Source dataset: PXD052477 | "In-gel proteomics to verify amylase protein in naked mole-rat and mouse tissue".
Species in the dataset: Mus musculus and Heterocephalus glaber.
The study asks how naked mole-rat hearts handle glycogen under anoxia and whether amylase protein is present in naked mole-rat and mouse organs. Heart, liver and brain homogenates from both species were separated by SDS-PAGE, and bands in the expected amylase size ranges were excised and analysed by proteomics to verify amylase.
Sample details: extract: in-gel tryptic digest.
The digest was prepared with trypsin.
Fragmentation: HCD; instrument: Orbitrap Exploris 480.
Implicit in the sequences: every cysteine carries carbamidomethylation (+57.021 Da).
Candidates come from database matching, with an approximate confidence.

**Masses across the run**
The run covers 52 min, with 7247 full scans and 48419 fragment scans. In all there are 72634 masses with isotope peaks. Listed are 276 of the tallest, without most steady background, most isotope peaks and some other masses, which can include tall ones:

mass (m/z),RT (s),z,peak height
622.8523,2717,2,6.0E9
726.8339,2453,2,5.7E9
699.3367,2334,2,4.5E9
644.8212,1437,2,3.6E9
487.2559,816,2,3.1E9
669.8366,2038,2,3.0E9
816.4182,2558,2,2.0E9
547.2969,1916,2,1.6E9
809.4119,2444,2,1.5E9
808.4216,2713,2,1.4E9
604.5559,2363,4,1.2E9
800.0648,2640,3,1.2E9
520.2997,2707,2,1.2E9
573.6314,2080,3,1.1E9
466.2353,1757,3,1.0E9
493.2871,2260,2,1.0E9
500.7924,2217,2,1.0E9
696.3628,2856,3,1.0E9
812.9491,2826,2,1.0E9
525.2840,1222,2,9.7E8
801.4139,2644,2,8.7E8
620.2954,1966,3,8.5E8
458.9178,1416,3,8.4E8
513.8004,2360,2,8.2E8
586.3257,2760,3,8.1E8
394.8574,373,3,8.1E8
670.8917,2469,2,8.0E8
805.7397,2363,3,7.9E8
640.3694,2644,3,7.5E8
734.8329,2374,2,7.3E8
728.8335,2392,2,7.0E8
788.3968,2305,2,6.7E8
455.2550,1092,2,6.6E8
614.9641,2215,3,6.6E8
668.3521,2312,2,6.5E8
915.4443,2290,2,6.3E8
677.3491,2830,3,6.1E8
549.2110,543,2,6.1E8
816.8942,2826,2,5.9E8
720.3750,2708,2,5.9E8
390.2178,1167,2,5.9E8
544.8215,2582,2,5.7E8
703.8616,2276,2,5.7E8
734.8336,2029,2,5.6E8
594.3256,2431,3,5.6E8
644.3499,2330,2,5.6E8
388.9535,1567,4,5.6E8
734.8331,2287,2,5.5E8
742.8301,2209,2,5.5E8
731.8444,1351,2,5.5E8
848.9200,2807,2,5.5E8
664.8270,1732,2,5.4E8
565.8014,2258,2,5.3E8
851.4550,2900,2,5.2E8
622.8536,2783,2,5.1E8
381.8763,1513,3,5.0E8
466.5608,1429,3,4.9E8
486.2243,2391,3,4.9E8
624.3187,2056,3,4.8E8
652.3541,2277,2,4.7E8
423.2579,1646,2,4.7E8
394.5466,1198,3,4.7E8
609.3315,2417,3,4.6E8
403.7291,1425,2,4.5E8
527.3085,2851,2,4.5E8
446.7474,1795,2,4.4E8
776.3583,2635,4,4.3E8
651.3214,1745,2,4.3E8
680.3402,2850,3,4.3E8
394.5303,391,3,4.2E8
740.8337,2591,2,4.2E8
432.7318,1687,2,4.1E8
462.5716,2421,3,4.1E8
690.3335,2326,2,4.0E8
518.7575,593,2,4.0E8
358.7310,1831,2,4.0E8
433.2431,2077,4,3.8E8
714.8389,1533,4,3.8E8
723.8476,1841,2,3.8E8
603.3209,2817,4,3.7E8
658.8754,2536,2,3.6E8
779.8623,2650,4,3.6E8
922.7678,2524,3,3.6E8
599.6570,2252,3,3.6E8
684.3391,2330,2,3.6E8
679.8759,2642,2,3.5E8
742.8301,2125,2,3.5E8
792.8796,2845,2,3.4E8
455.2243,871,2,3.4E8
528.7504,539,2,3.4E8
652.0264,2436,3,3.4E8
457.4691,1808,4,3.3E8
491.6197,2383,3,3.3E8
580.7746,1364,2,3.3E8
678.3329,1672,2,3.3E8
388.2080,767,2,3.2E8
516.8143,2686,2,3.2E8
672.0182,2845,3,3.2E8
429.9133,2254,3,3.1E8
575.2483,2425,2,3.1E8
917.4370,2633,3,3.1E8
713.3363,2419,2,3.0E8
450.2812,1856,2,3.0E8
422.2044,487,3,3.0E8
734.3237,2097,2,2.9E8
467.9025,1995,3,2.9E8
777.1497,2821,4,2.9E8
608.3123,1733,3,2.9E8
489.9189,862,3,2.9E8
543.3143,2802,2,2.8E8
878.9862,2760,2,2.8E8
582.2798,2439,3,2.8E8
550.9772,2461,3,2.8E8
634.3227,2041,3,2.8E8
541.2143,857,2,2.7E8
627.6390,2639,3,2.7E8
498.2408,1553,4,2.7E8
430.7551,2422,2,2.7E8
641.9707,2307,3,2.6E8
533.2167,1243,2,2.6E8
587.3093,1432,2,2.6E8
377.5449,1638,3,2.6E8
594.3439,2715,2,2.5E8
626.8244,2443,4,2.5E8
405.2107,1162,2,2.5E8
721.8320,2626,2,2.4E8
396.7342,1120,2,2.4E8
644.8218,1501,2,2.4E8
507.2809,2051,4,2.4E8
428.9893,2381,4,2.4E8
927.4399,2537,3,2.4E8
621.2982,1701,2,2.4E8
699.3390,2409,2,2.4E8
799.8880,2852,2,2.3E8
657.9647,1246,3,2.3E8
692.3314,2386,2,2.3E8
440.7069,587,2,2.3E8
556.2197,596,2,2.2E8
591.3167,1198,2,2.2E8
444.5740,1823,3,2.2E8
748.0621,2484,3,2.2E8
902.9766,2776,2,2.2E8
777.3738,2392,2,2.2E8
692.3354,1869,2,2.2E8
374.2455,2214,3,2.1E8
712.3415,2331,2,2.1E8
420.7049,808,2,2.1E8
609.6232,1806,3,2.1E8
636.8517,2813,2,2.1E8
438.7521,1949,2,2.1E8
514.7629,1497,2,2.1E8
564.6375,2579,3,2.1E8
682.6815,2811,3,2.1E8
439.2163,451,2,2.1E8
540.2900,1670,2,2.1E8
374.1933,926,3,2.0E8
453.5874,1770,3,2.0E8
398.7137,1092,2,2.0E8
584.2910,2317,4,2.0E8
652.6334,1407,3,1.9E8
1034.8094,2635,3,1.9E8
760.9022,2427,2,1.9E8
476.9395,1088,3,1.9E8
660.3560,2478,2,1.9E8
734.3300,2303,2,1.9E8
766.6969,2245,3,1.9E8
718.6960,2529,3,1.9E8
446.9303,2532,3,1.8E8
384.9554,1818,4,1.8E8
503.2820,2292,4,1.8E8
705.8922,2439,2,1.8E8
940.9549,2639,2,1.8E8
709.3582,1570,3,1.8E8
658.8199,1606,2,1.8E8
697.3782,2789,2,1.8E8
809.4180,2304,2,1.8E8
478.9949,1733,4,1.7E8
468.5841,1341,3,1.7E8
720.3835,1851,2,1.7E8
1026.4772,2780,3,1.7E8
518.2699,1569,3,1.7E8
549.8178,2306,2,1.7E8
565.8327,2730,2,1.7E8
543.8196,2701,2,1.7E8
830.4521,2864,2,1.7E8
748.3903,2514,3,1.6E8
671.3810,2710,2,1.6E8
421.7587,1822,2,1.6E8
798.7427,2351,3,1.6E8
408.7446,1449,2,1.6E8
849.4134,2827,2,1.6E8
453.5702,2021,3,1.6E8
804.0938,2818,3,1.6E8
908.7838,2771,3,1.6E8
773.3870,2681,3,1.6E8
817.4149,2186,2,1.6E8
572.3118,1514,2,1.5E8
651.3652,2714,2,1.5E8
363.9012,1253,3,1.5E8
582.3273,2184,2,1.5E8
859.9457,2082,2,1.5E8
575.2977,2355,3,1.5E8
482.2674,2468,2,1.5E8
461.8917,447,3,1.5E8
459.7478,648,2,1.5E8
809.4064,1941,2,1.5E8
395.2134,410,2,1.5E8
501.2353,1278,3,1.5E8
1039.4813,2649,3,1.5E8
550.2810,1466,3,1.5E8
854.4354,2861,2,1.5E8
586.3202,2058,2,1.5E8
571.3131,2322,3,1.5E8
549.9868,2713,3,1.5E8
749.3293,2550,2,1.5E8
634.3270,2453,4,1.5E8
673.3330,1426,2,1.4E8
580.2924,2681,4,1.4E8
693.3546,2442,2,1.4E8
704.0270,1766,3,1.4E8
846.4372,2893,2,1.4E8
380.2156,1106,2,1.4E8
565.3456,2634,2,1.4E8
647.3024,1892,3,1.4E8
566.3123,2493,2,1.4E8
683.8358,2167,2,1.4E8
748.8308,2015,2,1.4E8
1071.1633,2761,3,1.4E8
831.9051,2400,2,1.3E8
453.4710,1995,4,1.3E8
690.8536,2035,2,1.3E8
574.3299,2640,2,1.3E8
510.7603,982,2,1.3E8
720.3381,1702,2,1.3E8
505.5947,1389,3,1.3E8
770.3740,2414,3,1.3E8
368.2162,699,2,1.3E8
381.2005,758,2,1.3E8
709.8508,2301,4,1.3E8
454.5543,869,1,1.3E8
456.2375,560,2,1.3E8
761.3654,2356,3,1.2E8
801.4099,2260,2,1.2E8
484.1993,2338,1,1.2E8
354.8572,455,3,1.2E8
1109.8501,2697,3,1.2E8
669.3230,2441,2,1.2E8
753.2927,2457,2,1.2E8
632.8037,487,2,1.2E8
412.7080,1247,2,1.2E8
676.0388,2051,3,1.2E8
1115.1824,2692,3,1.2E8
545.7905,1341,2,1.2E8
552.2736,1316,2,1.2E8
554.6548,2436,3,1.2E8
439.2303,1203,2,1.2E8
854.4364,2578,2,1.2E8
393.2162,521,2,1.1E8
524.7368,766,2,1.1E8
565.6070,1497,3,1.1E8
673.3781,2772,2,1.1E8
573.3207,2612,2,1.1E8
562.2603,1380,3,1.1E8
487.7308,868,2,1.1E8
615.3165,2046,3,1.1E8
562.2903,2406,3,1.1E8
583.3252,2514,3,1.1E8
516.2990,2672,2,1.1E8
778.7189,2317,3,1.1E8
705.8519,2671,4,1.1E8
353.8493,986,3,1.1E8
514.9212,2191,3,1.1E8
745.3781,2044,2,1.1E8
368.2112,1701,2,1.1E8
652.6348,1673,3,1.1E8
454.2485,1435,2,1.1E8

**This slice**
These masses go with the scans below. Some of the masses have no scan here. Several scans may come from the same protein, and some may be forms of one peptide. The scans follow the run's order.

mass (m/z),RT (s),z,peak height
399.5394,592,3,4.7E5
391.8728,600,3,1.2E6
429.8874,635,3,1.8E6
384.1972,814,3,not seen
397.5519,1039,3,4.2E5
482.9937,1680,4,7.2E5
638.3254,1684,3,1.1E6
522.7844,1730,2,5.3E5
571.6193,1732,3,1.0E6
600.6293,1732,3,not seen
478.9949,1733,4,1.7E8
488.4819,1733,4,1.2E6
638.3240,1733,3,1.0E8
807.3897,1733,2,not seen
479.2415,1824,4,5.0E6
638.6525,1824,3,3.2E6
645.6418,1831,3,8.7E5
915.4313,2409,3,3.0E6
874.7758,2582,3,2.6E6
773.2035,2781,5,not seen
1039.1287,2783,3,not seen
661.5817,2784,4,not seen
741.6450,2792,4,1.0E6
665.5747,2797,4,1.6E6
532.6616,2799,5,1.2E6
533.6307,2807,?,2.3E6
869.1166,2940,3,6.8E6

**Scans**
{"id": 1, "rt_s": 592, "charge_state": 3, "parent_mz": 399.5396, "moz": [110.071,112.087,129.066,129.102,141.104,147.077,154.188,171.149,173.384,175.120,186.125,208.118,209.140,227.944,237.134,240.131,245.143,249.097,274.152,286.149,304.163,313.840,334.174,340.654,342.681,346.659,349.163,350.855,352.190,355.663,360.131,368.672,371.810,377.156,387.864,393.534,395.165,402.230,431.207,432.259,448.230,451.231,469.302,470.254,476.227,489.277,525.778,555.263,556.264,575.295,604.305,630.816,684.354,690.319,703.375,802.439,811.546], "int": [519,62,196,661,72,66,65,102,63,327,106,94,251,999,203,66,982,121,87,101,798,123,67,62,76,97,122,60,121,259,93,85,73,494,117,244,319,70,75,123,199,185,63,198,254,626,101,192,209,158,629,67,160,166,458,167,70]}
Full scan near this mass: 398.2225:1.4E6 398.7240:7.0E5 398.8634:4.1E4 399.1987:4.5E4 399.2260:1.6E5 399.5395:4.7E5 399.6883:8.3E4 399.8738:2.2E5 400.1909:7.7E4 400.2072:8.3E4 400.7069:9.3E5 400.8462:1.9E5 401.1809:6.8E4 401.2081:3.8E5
Assignments:
245.143	y4^2
304.163	y2
604.305	y5
489.277	y4
110.071	imm(H)
377.156	b3-18
703.375	y6
175.120	y1
395.165	b3
476.227	b4-18
209.140	internal HV-28
393.534	parent-18^3
237.134	internal HV
470.254	y8^2
451.231	internal HVVD
802.439	y7
690.319	b6-18
575.295	b5-18
432.259	y3
313.840	y8^3
352.190	y6^2
186.125	internal GK
286.149	y2-18
525.778	y9-17^2
208.118	y3-17^2
112.087	imm(R-17)
Match: EQHVVDGKER
Chance of being right: 0.99
Source protein: RNA-splicing ligase RtcB homolog (Rtcb, Q99LF4, Mus musculus)

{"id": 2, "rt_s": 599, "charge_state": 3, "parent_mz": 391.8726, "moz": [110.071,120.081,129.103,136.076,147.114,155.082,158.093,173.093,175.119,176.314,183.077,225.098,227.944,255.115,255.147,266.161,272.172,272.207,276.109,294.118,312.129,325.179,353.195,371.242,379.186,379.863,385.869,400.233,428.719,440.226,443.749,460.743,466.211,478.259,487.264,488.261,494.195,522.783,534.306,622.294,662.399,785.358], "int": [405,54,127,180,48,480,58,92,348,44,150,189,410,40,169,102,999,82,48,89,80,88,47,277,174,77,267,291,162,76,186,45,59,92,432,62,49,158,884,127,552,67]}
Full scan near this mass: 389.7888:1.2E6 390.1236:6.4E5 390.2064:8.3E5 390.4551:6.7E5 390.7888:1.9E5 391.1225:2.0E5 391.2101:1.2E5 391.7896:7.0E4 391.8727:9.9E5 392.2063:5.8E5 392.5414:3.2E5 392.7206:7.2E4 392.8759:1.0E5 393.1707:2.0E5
Assignments:
272.172	y2
534.306	y4
662.399	y5
487.264	y8^2
110.071	imm(H)
175.119	y1
400.233	y6^2
371.242	y3
385.869	parent-18^3
225.098	internal SH
443.749	y7^2
136.076	imm(Y)
255.147	y2-17
522.783	y9^2
183.077	b2-18
622.294	b6-18
266.161	internal HK
173.093	a2
478.259	y8-18^2
294.118	internal SSH-18
325.179	y8^3
312.129	internal SSH
440.226	internal SSHK
785.358	b7-18
158.093	y1-17
494.195	b5-18
353.195	internal SHK
Match: EASSHKYVPR
Chance of being right: 0.99
Source protein: Tubulin beta-3 chain (Tubb3, Q9ERD7, Mus musculus)

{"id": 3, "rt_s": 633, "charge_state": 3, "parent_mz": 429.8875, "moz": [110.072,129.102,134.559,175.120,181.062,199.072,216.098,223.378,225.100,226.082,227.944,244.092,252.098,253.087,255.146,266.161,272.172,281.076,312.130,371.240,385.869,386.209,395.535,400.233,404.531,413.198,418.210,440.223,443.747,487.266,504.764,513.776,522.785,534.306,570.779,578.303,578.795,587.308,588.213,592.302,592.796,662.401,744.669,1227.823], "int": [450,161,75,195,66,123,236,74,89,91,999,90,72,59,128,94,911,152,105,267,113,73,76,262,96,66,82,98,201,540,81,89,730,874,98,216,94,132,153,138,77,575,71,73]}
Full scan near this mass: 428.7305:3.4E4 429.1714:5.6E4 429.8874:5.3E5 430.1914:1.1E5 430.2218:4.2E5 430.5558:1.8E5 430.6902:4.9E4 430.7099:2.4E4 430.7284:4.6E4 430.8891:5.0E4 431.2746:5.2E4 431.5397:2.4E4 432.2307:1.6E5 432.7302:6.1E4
Against scan 2, this peptide measures about 114.04 Da heavier. The peaks in common include scan 2's y2, y3, y4, y5, y6^2, y7^2, y8^2 and y9^2.
Assignments:
272.172	y2
534.306	y4
522.785	y9^2
662.401	y5
487.266	y8^2
110.072	imm(H)
371.240	y3
400.233	y6^2
216.098	a2
578.303	y10-18^2
443.747	y7^2
175.120	y1
587.308	y10^2
255.146	y2-17
312.130	internal SSH
440.223	internal SSHK
266.161	internal HK
578.795	y10-17^2
226.082	b2-18
244.092	b2
513.776	y9-18^2
225.100	internal SH
Match: NEASSHKYVPR
Chance of being right: 0.99
Source protein: Tubulin beta-3 chain (Tubb3, Q9ERD7, Mus musculus)

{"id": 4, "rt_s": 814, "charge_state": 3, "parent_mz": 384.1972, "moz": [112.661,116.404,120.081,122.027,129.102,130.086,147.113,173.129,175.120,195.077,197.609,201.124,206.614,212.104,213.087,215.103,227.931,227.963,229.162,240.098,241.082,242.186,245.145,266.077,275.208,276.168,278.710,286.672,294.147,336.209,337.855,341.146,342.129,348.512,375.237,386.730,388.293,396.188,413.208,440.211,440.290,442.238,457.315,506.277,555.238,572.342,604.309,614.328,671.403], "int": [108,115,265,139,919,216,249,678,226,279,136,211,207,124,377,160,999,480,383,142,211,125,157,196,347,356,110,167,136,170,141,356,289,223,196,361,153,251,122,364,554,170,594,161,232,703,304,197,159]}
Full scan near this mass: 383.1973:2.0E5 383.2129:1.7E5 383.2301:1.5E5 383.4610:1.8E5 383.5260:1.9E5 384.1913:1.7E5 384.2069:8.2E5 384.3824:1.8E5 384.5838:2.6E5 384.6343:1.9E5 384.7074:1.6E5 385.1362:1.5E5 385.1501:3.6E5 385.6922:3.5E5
Assignments: none
Match: no reliable match

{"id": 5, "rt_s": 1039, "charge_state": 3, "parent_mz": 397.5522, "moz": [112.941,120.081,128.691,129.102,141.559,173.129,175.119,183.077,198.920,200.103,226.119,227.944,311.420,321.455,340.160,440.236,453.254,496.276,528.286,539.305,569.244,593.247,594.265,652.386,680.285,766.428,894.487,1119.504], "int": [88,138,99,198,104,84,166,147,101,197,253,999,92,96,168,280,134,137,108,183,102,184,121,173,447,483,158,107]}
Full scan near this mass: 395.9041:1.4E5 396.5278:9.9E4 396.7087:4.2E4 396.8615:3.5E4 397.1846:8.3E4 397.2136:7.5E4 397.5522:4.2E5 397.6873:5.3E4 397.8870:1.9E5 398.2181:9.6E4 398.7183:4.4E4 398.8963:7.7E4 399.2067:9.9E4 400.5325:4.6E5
Assignments:
766.428	y6
440.236	y3
200.103	b2
539.305	y4
652.386	y5
340.160	internal PQN
175.119	y1
894.487	y7
183.077	b2-17
496.276	y8^2
Match: AQPQNLVQHR
Chance of being right: 0.99
Source protein: UBX domain-containing protein 6 (UBXN6, A0A0P6JDP2, Heterocephalus glaber)

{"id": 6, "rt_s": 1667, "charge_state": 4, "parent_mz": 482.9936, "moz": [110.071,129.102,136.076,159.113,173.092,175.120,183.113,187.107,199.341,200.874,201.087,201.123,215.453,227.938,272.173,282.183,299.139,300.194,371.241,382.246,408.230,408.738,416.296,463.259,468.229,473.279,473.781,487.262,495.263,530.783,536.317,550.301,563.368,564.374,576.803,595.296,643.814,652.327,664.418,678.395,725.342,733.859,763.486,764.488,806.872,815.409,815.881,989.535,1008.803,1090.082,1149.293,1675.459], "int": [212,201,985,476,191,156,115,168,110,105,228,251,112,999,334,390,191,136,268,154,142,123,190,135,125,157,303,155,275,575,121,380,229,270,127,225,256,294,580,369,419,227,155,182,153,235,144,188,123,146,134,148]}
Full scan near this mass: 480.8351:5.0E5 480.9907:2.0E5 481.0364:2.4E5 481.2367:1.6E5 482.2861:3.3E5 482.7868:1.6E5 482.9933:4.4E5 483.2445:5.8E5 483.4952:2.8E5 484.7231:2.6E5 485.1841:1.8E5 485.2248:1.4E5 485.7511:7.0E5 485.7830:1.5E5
Assignments: none
Match: unidentified

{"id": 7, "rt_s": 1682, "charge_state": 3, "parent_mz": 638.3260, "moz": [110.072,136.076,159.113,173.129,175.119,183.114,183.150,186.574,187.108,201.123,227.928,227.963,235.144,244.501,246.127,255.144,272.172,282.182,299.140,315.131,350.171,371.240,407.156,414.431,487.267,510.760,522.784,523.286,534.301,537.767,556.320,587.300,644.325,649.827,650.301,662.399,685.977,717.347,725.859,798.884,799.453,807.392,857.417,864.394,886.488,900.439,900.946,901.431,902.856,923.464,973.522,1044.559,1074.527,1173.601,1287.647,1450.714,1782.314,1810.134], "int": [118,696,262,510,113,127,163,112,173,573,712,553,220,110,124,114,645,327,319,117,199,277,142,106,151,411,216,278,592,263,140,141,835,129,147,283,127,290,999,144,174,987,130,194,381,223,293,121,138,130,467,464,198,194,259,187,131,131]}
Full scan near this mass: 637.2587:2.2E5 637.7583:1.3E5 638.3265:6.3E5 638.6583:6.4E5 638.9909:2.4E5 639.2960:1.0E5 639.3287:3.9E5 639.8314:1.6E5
Against scan 3, the neutral mass is about 625.32 Da heavier. Recurring here: that scan's y1, y2, y3, y4, y5, y8^2, y9^2 and y10^2.
Assignments:
725.859	y12^2
807.392	y13^2
644.325	y11^2
136.076	imm(Y)
272.172	y2
534.301	y4
201.123	b2
173.129	a2
973.522	y8
1044.559	y9
886.488	y7
282.182	b3-18
900.946	y15^2 isotope
717.347	y12-17^2
662.399	y5
523.286	y9^2 isotope
371.240	y3
159.113	internal SV-28
1287.647	y11
900.439	y15^2
522.784	y9^2
350.171	internal SVY
1173.601	y10
1450.714	y12
799.453	y6
187.108	internal SV
487.267	y8^2
798.884	y13-17^2
407.156	internal YNE
587.300	y10^2
183.114	b2-18
110.072	imm(H)
315.131	internal NEA
255.144	y2-17
175.119	y1
Match: ISVYYNEASSHKYVPR
Chance of being right: 0.99
Source protein: Tubulin beta-3 chain (Tubb3, Q9ERD7, Mus musculus)

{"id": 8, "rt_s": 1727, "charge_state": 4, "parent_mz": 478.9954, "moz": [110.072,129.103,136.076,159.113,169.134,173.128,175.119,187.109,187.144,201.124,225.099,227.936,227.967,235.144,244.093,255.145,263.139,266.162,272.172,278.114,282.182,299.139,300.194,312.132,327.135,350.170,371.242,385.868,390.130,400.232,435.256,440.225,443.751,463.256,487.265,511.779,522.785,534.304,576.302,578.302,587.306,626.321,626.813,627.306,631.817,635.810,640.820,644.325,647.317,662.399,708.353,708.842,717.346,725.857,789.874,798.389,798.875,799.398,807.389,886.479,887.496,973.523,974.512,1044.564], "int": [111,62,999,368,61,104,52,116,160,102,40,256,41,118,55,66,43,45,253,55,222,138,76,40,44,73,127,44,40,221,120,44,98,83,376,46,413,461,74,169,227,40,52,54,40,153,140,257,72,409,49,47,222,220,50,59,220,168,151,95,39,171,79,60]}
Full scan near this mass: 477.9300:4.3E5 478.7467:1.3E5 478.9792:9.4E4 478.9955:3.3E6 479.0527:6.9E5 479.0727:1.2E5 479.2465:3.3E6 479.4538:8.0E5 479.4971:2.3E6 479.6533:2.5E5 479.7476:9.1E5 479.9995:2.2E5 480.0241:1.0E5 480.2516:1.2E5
The same neutral mass as scan 7, at another charge. The peaks in common include scan 7's y8, y8^2, y9, y9^2, y10^2, y11^2, y12^2 and y13^2.
Assignments:
136.076	imm(Y)
534.304	y4
522.785	y9^2
662.399	y5
487.265	y8^2
159.113	internal SV-28
644.325	y11^2
272.172	y2
587.306	y10^2
717.346	y12-17^2
282.182	b3-18
400.232	y6^2
725.857	y12^2
798.875	y13-17^2
973.523	y8
578.302	y10-18^2
635.810	y11-17^2
807.389	y13^2
299.139	internal YY-28
371.242	y3
235.144	internal VY-28
187.109	internal SV
110.072	imm(H)
173.128	a2
201.124	b2
443.751	y7^2
463.256	b4
300.194	b3
350.170	internal SVY
255.145	y2-17
1044.564	y9
798.389	y13-18^2
244.093	internal NE
278.114	internal YN
175.119	y1
266.162	internal HK
327.135	internal YY
440.225	internal SSHK
263.139	internal VY
312.132	internal SSH
626.321	b5
225.099	internal SH
Match: ISVYYNEASSHKYVPR
Chance of being right: 0.99
Source protein: Tubulin beta-3 chain (Tubb3, Q9ERD7, Mus musculus)

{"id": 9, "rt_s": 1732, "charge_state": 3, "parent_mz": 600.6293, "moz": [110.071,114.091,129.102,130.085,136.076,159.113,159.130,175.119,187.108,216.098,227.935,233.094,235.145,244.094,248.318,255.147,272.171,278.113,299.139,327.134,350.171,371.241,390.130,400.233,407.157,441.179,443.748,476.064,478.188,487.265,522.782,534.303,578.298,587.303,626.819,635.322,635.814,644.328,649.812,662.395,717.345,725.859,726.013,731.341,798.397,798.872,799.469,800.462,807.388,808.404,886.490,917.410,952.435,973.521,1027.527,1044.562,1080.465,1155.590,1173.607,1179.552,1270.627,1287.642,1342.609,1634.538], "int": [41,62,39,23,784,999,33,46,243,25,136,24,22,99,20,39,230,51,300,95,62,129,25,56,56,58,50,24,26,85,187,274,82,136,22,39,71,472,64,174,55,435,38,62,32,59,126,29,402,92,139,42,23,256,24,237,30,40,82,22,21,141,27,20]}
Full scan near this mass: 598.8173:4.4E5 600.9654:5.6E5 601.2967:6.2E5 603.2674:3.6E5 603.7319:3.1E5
Compared with scan 8, this peptide measures about 113.09 Da lighter. Shared peaks include scan 8's y8, y8^2, y9, y9^2, y10^2, y11^2, y12^2 and y13^2. Shifted by that mass: that scan's b3 to 187.108 (b2 here), b4 to 350.171 (b3 here).
Assignments:
159.113	a2
136.076	imm(Y)
644.328	y11^2
725.859	y12^2
807.388	y13^2
299.139	internal YY-28
534.303	y4
973.521	y8
187.108	b2
1044.562	y9
272.171	y2
522.782	y9^2
662.395	y5
1287.642	y11
886.490	y7
587.303	y10^2
371.241	y3
244.094	internal NE
327.134	internal YY
487.265	y8^2
578.298	y10-18^2
1173.607	y10
635.814	y11-17^2
350.171	b3
798.872	y13-17^2
441.179	internal YYN
400.233	y6^2
407.157	internal YNE
717.345	y12-17^2
278.113	internal YN
443.748	y7^2
175.119	y1
110.071	imm(H)
1155.590	y10-18
635.322	y11-18^2
255.147	y2-17
216.098	internal NE-28
1027.527	y9-17
1270.627	y11-17
Match: SVYYNEASSHKYVPR
Chance of being right: 0.99
Source protein: Tubulin beta-3 chain (Tubb3, Q9ERD7, Mus musculus)

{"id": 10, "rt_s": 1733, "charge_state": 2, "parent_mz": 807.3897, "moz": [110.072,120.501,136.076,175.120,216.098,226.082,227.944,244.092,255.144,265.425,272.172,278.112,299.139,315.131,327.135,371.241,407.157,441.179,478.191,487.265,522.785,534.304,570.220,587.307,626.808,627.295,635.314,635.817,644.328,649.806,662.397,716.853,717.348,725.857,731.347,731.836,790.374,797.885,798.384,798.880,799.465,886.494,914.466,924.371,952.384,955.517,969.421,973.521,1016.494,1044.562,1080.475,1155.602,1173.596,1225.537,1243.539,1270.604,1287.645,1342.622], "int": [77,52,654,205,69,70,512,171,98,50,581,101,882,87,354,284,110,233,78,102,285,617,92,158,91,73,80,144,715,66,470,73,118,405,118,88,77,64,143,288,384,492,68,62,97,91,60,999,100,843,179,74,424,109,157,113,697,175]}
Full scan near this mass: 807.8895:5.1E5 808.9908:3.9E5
Compared with scan 9, the neutral mass is about 186.10 Da lighter. The peaks in common include scan 9's y8^2, y9, y9^2, y10, y10^2, y11, y11^2 and y12^2.
Assignments:
973.521	y8
299.139	a2
1044.562	y9
644.328	y11^2
1287.645	y11
136.076	imm(Y)
534.304	y4
272.172	y2
886.494	y7
662.397	y5
1173.596	y10
725.857	y12^2
799.465	y6
327.135	b2
798.880	parent-17^2
522.785	y9^2
371.241	y3
441.179	b3
175.120	y1
1080.475	b9
1342.622	b11
244.092	internal NE
587.307	y10^2
1243.539	b10
635.817	y11-17^2
798.384	parent-18^2
717.348	y12-17^2
407.157	internal YNE
1225.537	b10-18
487.265	y8^2
278.112	internal YN
255.144	y2-17
952.384	b8
570.220	b4
955.517	y8-18
315.131	internal NEA
635.314	y11-18^2
478.191	internal YNEA
110.072	imm(H)
1155.602	y10-18
716.853	y12-18^2
226.082	internal NE-18
216.098	internal NE-28
Match: YYNEASSHKYVPR
Chance of being right: 0.99
Source protein: Tubulin beta-3 chain (Tubb3, Q9ERD7, Mus musculus)

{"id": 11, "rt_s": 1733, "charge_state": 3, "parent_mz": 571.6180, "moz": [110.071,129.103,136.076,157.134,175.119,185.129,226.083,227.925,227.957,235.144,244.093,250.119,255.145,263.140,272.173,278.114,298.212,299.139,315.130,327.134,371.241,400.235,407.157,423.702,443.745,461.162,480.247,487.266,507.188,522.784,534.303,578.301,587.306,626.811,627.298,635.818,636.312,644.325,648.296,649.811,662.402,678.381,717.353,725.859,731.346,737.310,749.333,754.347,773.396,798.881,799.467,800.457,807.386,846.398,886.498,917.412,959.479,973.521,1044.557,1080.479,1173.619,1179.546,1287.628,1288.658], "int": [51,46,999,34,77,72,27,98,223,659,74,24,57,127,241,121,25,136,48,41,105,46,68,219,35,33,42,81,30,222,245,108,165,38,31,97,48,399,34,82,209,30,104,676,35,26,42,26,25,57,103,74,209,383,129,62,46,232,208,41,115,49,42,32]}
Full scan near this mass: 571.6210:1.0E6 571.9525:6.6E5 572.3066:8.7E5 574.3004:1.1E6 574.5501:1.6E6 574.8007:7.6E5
Relative to scan 9, the neutral mass is about 87.03 Da lighter. Recurring here: scan 9's y9, y9^2, y10, y10^2, y11, y11^2, y12^2 and y13^2. Shifted by that mass: scan 9's b3 to 263.140 (b2 here).
Assignments:
136.076	imm(Y)
725.859	y12^2
235.144	a2
644.325	y11^2
534.303	y4
272.173	y2
973.521	y8
522.784	y9^2
807.386	y13^2
662.402	y5
1044.557	y9
587.306	y10^2
299.139	internal YY-28
886.498	y7
263.140	b2
278.114	internal YN
1173.619	y10
578.301	y10-18^2
371.241	y3
717.353	y12-17^2
799.467	y6
635.818	y11-17^2
487.266	y8^2
175.119	y1
244.093	internal NE
407.157	internal YNE
255.145	y2-17
798.881	y13-17^2
110.071	imm(H)
1179.546	b10
315.130	internal NEA
400.235	y6^2
1287.628	y11
327.134	internal YY
443.745	y7^2
226.083	internal NE-18
250.119	internal YN-28
Match: VYYNEASSHKYVPR
Chance of being right: 0.99
Source protein: Tubulin beta-3 chain (Tubb3, Q9ERD7, Mus musculus)

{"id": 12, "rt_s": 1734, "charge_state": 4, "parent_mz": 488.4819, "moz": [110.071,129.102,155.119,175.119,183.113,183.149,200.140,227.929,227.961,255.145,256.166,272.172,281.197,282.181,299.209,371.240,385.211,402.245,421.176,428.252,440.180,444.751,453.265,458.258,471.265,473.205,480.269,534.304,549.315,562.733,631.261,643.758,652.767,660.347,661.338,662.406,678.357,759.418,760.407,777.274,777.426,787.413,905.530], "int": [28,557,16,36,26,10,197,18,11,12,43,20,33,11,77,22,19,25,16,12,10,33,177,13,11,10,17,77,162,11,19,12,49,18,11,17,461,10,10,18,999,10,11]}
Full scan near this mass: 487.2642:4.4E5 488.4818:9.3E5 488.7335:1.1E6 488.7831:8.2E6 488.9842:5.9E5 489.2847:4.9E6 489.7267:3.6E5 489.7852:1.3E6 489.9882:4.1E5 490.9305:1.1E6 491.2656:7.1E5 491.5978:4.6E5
Assignments:
534.304	y4
175.119	y1
110.071	imm(H)
183.113	b2-18
371.240	y3
272.172	y2
255.145	y2-17
282.181	b3-18
473.205	b12^3
Match: ISVYYNEASSHKYVPR + a calcium ion in place of two protons (+37.947 Da) (site open)
Chance of being right: 0.40
Source protein: Tubulin beta-3 chain (Tubb3, Q9ERD7, Mus musculus), if the peptide is right

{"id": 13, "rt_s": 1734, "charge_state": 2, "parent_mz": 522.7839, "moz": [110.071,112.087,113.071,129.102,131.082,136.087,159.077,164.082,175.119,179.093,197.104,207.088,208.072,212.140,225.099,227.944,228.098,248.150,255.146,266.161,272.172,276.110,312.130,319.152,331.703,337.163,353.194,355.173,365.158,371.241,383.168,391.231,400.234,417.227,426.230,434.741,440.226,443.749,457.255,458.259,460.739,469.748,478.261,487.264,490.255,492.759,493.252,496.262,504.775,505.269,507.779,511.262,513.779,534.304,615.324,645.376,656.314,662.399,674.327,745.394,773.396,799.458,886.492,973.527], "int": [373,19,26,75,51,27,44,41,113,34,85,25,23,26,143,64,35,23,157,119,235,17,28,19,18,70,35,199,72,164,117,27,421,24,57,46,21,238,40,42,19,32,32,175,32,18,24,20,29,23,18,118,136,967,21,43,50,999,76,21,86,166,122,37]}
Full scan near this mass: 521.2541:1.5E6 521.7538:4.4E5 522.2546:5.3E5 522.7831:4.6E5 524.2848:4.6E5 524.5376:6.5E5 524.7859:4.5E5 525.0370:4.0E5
Against scan 2, the neutral mass is about 129.04 Da lighter. Recurring here: scan 2's y1, y2, y3, y4, y5, y6^2, y7^2 and y8^2.
Assignments:
662.399	y5
534.304	y4
400.234	y6^2
110.071	imm(H)
443.749	y7^2
272.172	y2
355.173	a4
487.264	y8^2
799.458	y6
371.241	y3
255.146	y2-17
225.099	internal SH
513.779	parent-18^2
886.492	y7
266.161	internal HK
511.262	b5
383.168	b4
175.119	y1
773.396	b7
197.104	internal SH-28
674.327	b6
365.158	b4-18
131.082	a2
656.314	b6-18
434.741	y7-18^2
159.077	b2
645.376	y5-17
973.527	y8
228.098	b3-18
353.194	internal SHK
478.261	y8-18^2
312.130	internal SSH
391.231	internal KYV
207.088	internal SH-18
493.252	b5-18
440.226	internal SSHK
112.087	imm(R-17)
331.703	y5^2
Match: ASSHKYVPR
Chance of being right: 0.99
Source protein: Tubulin beta-3 chain (Tubb3, Q9ERD7, Mus musculus)

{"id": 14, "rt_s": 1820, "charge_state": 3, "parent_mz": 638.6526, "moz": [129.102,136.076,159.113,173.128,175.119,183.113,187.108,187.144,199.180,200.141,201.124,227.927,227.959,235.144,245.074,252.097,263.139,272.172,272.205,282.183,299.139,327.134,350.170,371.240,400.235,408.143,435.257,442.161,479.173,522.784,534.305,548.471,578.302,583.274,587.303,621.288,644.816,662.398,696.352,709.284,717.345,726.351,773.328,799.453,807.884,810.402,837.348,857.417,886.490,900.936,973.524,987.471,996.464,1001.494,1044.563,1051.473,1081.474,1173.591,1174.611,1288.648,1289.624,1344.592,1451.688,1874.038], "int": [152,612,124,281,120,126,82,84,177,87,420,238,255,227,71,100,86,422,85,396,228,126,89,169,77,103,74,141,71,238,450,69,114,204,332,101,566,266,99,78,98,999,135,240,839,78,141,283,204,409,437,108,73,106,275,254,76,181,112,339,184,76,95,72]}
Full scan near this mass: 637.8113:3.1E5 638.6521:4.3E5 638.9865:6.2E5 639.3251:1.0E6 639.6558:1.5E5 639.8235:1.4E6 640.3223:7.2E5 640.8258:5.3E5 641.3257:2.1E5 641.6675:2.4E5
Compared with scan 7, the neutral mass is about 0.98 Da heavier. The peaks in common include scan 7's y5, y6, y7, y8, y9, y9^2, y10 and y10^2. Moved by the same mass, divided by the ion's charge: that scan's y11 to 1288.648, y11^2 to 644.816, y12 to 1451.688, y12^2 to 726.351, y13^2 to 807.884.
Assignments:
726.351	y12^2
807.884	y13^2
136.076	imm(Y)
644.816	y11^2
534.305	y4
973.524	y8
272.172	y2
201.124	b2
900.936	y15^2
282.183	b3-18
1288.648	y11
587.303	y10^2
857.417	y14^2
173.128	a2
1044.563	y9
662.398	y5
799.453	y6
522.784	y9^2
299.139	internal YY-28
235.144	internal VY-28
886.490	y7
1173.591	y10
371.240	y3
442.161	internal YYN[Deamidated]
183.113	b2-18
327.134	internal YY
159.113	internal SV-28
175.119	y1
578.302	y10-18^2
408.143	internal YN[Deamidated]E
717.345	y12-18^2
1451.688	y12
350.170	internal SVY
263.139	internal VY
187.108	internal SV
400.235	y6^2
Match: ISVYYN[Deamidated]EASSHKYVPR
Chance of being right: 0.99
Source protein: Tubulin beta-3 chain (Tubb3, Q9ERD7, Mus musculus)

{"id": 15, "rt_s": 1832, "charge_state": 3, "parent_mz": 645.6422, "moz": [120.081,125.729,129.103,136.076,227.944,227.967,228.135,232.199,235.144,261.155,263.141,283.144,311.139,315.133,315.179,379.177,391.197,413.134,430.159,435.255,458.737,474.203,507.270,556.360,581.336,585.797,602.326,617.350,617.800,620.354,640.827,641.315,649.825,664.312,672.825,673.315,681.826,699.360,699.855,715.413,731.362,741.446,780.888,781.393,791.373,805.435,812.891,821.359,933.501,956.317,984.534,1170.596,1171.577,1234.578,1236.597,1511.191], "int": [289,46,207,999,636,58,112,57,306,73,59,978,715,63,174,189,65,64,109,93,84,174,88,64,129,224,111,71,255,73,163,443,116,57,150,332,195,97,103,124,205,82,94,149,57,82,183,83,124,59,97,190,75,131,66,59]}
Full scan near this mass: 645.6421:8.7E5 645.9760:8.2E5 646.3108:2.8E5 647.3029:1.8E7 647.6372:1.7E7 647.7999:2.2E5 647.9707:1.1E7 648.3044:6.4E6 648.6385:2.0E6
Assignments:
136.076	imm(Y)
283.144	a2
311.139	b2
673.315	y12-17^2
235.144	internal YV-28
120.081	imm(F)
617.800	y11^2
585.797	y11-64^2
731.362	y13^2
681.826	y12^2
379.177	y3
812.891	y14^2
474.203	b3
315.179	y3-64
672.825	y12-18^2
781.393	y14-64^2 isotope
1234.578	y11
933.501	y8
649.825	y12-64^2
228.135	internal VQ
430.159	internal QGED
699.360	y13-64^2
780.888	y14-64^2
507.270	y4
458.737	y8-17^2
805.435	y7
620.354	y5
391.197	internal YVQ
556.360	y5-64
263.141	internal YV
Match: YFYVQGEDQGQLKGM[Oxidation]R
Chance of being right: 0.99
Source protein: Prostatic spermine-binding protein (Sbp, P15501, Mus musculus)

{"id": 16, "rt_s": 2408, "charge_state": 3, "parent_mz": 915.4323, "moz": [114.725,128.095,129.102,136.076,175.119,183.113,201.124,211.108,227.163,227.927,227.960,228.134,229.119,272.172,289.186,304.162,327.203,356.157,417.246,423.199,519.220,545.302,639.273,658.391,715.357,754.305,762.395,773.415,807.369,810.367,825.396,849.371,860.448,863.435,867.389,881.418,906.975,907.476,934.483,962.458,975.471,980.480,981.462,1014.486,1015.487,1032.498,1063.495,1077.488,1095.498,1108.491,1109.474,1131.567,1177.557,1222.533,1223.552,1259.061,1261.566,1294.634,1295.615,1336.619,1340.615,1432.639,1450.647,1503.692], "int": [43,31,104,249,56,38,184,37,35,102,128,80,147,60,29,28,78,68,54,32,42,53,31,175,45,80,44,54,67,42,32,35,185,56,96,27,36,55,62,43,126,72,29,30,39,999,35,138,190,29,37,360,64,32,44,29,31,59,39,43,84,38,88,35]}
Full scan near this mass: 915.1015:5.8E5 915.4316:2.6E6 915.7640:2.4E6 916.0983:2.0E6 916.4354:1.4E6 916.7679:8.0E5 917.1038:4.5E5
Assignments:
1032.498	y9
1131.567	y10
136.076	imm(Y)
1095.498	b10
860.448	y7
201.124	a2
658.391	y5
229.119	b2
1077.488	b10-18
975.471	y8
867.389	b8
1450.647	b14
980.480	b9
356.157	internal PSGN
807.369	b15^2
1294.634	y11
175.119	y1
773.415	y6
417.246	y3
545.302	y4
1336.619	b13
962.458	b9-18
519.220	internal PSGNY
810.367	b7
1015.487	y9-17
1432.639	b14-18
211.108	b2-18
849.371	b8-18
423.199	internal HGID
825.396	y15^2
1261.566	b12-18
1014.486	y9-18
304.162	y2
Match: EVISDEHGIDPSGNYVGDSDLQLER
Chance of being right: 0.99
Source protein: Tubulin beta-3 chain (Tubb3, Q9ERD7, Mus musculus)

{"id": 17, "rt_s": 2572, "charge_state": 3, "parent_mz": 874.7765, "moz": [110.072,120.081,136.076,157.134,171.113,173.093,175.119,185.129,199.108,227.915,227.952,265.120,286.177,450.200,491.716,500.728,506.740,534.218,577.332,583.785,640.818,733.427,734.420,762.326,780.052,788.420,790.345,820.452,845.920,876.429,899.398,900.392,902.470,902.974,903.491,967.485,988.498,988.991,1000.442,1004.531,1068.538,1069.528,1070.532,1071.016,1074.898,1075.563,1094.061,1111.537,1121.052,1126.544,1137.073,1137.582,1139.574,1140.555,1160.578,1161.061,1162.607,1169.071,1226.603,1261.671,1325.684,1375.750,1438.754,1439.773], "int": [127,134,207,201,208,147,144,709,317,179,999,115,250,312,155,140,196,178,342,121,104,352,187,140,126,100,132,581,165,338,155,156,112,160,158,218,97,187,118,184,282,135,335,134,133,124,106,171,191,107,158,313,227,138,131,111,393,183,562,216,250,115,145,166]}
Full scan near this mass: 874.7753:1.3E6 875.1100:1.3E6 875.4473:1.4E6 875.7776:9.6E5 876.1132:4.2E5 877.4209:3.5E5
Assignments:
185.129	b2
820.452	y8
1226.603	y12
1162.607	y12-64
733.427	y7
577.332	y5
199.108	internal TP
1137.582	y22-64^2 isotope
1068.538	y10
1325.684	y13
286.177	b3
1139.574	y11
967.485	y9
1261.671	y13-64
171.113	internal TP-28
136.076	imm(Y)
157.134	a2
988.991	y19^2 isotope
1169.071	y22^2
534.218	internal PTYGD
1111.537	y21-18^2
845.920	y16^2
902.974	y17^2 isotope
903.491	y9-64
1137.073	y22-64^2
173.093	internal AT
1438.754	y14
175.119	y1
1160.578	y22-17^2
110.072	imm(H)
583.785	b11-18^2
265.120	internal TY
902.470	y17^2
640.818	b12-17^2
788.420	y15^2
988.498	y19^2
Match: LATPTYGDLN[Deamidated]HLVSATM[Oxidation]SGVTTSLR
Chance of being right: 0.98
Source protein: Tubulin beta-3 chain (Tubb3, Q9ERD7, Mus musculus)

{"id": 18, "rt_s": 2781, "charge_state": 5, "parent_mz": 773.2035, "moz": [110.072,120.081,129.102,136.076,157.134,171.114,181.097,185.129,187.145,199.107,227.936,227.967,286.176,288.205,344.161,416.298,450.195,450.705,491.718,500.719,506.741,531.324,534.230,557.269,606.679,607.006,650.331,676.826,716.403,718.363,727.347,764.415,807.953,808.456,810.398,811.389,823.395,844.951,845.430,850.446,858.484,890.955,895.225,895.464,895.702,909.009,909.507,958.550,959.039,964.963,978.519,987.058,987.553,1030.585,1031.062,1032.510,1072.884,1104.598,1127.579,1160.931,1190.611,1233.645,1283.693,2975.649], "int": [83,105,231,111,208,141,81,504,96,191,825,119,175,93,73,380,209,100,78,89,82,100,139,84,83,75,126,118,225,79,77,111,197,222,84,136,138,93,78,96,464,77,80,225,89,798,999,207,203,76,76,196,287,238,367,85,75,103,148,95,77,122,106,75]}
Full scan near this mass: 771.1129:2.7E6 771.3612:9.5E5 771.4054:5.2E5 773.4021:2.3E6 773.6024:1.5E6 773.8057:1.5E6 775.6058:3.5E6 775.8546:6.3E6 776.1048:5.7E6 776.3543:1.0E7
Assignments:
909.507	y16^2 isotope
909.009	y16^2
185.129	b2
858.484	y15^2
416.298	y3
987.553	y18^2 isotope
1030.585	y19^2
129.102	y1-18
716.403	y6
808.456	y14^2 isotope
157.134	a2
958.550	y17^2
807.953	y14^2
987.058	y18^2
286.176	b3
1233.645	y23^2
136.076	imm(Y)
120.081	imm(F)
531.324	y4
110.072	imm(H)
964.963	b19-18^2
Match: LATPTYGDLN[Deamidated]HLVSATM[Oxidation]SGVTTSLRFPGQLNADLRK
Chance of being right: 0.35
Source protein: Tubulin beta-3 chain (Tubb3, Q9ERD7, Mus musculus), if the peptide is right

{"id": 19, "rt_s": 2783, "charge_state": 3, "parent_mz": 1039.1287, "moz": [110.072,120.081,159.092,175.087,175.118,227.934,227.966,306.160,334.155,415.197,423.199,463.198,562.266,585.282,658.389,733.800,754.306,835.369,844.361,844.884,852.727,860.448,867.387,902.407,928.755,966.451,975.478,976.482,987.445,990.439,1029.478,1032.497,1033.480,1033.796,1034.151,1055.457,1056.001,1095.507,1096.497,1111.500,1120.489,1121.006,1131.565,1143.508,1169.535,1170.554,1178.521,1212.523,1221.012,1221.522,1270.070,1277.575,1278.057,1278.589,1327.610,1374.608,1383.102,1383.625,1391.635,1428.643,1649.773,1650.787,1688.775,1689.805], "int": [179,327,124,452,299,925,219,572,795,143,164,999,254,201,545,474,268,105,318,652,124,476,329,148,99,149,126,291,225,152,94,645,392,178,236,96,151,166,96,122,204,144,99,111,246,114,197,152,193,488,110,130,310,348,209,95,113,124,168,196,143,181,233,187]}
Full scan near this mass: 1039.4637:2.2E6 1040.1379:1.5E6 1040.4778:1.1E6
Against scan 16, this peptide measures about 371.09 Da heavier. The peaks in common include that scan's y1, y5, y7, y8, y9 and y10.
Assignments:
463.198	b3
334.155	b2
1032.497	y9
306.160	a2
658.389	y5
1221.522	y22^2 isotope
860.448	y7
733.800	b12^2
120.081	imm(F)
175.118	y1
562.266	b4
1221.012	y22^2
1650.787	y15 isotope
110.072	imm(H)
1391.635	y25^2
1212.523	y22-17^2
415.197	internal WEV
1649.773	y15
1277.575	y23^2
975.478	y8
159.092	imm(W)
1383.102	y25-17^2
1143.508	b9
1131.565	y10
1055.457	y19^2
Match: FWEVISDEHGIDPSGNYVGDSDLQLER and a potassium ion in place of a proton (+37.956 Da), position not fixed by the fragments
Chance of being right: 0.90
Source protein: Tubulin beta-3 chain (Tubb3, Q9ERD7, Mus musculus)

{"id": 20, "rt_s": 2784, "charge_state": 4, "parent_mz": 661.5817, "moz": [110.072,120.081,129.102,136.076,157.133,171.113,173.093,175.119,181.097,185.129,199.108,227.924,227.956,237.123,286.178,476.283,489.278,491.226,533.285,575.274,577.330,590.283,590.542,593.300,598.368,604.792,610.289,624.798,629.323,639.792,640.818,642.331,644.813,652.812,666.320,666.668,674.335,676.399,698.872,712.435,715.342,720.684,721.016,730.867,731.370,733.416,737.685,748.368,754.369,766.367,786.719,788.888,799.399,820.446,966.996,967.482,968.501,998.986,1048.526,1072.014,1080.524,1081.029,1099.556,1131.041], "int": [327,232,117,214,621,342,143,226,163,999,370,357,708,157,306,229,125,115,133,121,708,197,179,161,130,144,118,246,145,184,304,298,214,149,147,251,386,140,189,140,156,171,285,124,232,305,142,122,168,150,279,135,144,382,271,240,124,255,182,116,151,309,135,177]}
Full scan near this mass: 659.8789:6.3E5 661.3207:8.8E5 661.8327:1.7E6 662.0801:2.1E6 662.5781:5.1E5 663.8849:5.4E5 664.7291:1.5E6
Assignments: none
Match: not identified

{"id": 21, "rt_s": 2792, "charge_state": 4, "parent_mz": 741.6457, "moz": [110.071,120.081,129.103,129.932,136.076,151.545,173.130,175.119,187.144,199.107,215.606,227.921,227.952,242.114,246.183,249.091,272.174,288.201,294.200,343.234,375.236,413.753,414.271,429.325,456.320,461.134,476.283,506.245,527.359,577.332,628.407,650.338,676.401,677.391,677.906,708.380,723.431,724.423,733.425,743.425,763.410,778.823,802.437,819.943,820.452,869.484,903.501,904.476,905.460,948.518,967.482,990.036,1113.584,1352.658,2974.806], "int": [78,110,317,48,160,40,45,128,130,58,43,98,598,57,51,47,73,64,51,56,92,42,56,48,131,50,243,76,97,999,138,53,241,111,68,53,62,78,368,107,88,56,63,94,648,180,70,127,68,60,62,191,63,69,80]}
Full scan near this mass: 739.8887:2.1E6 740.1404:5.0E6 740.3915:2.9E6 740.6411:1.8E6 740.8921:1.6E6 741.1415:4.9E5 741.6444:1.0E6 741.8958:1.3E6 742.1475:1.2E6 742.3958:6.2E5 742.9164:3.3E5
Compared with scan 17, this peptide measures about 341.25 Da heavier. Recurring here: that scan's y1, y5, y7, y8 and y9.
Assignments:
577.332	y5
820.452	y8
733.425	y7
476.283	y4
676.401	y6
990.036	b19-18^2
869.484	b16^2
136.076	imm(Y)
628.407	b6
456.320	b4
187.144	a2
175.119	y1
904.476	b17-17^2
527.359	b5
819.943	b15^2
375.236	y3
763.410	b14^2
110.071	imm(H)
288.201	y2
802.437	y8-18
967.482	y9
948.518	b18^2
199.107	internal TP
414.271	internal KLAT
343.234	b3
249.091	internal TM[Oxidation]
413.753	b8^2
Match: TLKLATPTYGDLNHLVSATM[Oxidation]SGVTTSLR
Chance of being right: 0.99
Source protein: Tubulin beta-3 chain (Tubb3, Q9ERD7, Mus musculus)

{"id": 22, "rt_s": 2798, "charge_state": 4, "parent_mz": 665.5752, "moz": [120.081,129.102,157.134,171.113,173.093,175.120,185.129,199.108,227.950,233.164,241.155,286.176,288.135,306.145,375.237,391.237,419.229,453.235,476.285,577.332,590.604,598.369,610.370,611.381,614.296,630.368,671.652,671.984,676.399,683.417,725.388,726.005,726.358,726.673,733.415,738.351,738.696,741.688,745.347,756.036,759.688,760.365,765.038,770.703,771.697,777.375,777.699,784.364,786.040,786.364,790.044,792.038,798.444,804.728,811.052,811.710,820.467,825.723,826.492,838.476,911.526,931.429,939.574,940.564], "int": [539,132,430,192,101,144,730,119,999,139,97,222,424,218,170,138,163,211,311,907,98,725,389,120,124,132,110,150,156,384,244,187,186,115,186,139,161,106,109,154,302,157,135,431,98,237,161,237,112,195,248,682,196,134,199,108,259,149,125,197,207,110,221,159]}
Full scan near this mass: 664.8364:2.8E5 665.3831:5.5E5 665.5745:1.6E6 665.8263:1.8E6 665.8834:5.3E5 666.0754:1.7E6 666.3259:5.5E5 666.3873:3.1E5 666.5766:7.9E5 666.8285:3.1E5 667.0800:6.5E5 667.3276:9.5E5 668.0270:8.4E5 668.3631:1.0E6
Relative to scan 17, this peptide measures about 36.96 Da heavier. Shared peaks include scan 17's b2, b3, y1, y5 and y7.
Assignments:
577.332	y5
185.129	b2
792.038	y22^3
157.134	a2
476.285	y4
759.688	y21^3
286.176	b3
726.005	y20^3
733.415	y7
375.237	y3
676.399	y6
671.984	y19^3 isotope
825.723	y23^3
175.120	y1
671.652	y19^3
Match: LATPTYGDLNHLVSATM[Oxidation]SGVTTSLR + a calcium ion in place of two protons (+37.947 Da) (site open)
Chance of being right: 0.90
Source protein: Tubulin beta-3 chain (Tubb3, Q9ERD7, Mus musculus)

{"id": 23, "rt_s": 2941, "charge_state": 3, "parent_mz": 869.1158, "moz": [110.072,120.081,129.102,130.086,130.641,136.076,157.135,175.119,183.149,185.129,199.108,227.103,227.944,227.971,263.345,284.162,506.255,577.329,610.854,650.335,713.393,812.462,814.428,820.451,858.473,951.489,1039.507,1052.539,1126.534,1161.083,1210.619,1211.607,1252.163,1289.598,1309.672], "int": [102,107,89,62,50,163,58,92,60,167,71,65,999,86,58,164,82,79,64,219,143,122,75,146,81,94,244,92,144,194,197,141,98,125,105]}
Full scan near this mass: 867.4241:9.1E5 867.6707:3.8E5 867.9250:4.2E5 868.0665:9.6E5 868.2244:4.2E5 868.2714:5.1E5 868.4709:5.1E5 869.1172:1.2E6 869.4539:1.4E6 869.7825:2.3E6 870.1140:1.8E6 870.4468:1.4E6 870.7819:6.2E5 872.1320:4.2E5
Against scan 17, the neutral mass is about 16.98 Da lighter. The peaks in common include scan 17's b2, y1, y5 and y8.
Assignments:
1210.619	y12
185.129	b2
136.076	imm(Y)
820.451	y8
1309.672	y13
110.072	imm(H)
951.489	y9
175.119	y1
1052.539	y10
577.329	y5
157.135	a2
Match: LATPTYGDLNHLVSATMSGVTTSLR
Chance of being right: 0.90
Source protein: Tubulin beta-3 chain (Tubb3, Q9ERD7, Mus musculus)

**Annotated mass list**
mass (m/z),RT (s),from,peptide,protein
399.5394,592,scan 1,EQHVVDGKER,Rtcb
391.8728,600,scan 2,EASSHKYVPR,Tubb3
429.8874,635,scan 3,NEASSHKYVPR,Tubb3
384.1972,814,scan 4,unlabelled,-
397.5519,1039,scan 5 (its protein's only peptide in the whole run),AQPQNLVQHR,UBXN6 (rests on one peptide)
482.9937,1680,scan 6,unlabelled,-
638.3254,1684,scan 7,ISVYYNEASSHKYVPR,Tubb3
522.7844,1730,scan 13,ASSHKYVPR,Tubb3
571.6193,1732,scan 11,VYYNEASSHKYVPR,Tubb3
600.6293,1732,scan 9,SVYYNEASSHKYVPR,Tubb3
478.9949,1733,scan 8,ISVYYNEASSHKYVPR,Tubb3
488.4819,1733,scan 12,ISVYYNEASSHKYVPR with a calcium ion in place of two protons (+37.947 Da); the site is not settled (only a guess),"Tubb3, if the peptide is right"
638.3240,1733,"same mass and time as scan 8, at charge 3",ISVYYNEASSHKYVPR,Tubb3
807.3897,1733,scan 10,YYNEASSHKYVPR,Tubb3
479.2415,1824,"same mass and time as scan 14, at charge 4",ISVYYN[Deamidated]EASSHKYVPR,Tubb3
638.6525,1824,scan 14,ISVYYN[Deamidated]EASSHKYVPR,Tubb3
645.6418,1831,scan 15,YFYVQGEDQGQLKGM[Oxidation]R,Sbp
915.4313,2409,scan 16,EVISDEHGIDPSGNYVGDSDLQLER,Tubb3
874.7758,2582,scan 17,LATPTYGDLN[Deamidated]HLVSATM[Oxidation]SGVTTSLR,Tubb3
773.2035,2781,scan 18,LATPTYGDLN[Deamidated]HLVSATM[Oxidation]SGVTTSLRFPGQLNADLRK (only a guess),"Tubb3, if the peptide is right"
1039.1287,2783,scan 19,FWEVISDEHGIDPSGNYVGDSDLQLER with a potassium ion in place of a proton (+37.956 Da) (unlocalised),Tubb3
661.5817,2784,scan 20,unlabelled,-
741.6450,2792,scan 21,TLKLATPTYGDLNHLVSATM[Oxidation]SGVTTSLR,Tubb3
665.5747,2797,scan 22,"LATPTYGDLNHLVSATM[Oxidation]SGVTTSLR plus a calcium ion in place of two protons (+37.947 Da), site not determined",Tubb3
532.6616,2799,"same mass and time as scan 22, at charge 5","LATPTYGDLNHLVSATM[Oxidation]SGVTTSLR plus a calcium ion in place of two protons (+37.947 Da), site not determined",Tubb3
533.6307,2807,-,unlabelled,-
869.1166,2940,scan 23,LATPTYGDLNHLVSATMSGVTTSLR,Tubb3

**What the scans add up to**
- Scans 2, 3, 7, 8, 9, 10, 11, 13, 14, 16, 17, 19, 21, 22 and 23: 11 peptides of Tubulin beta-3 chain (Tubb3, Q9ERD7, Mus musculus). These scans cover residues 20-62 and 214-241 of its 450 residues. Scans 12 and 18 may belong here too.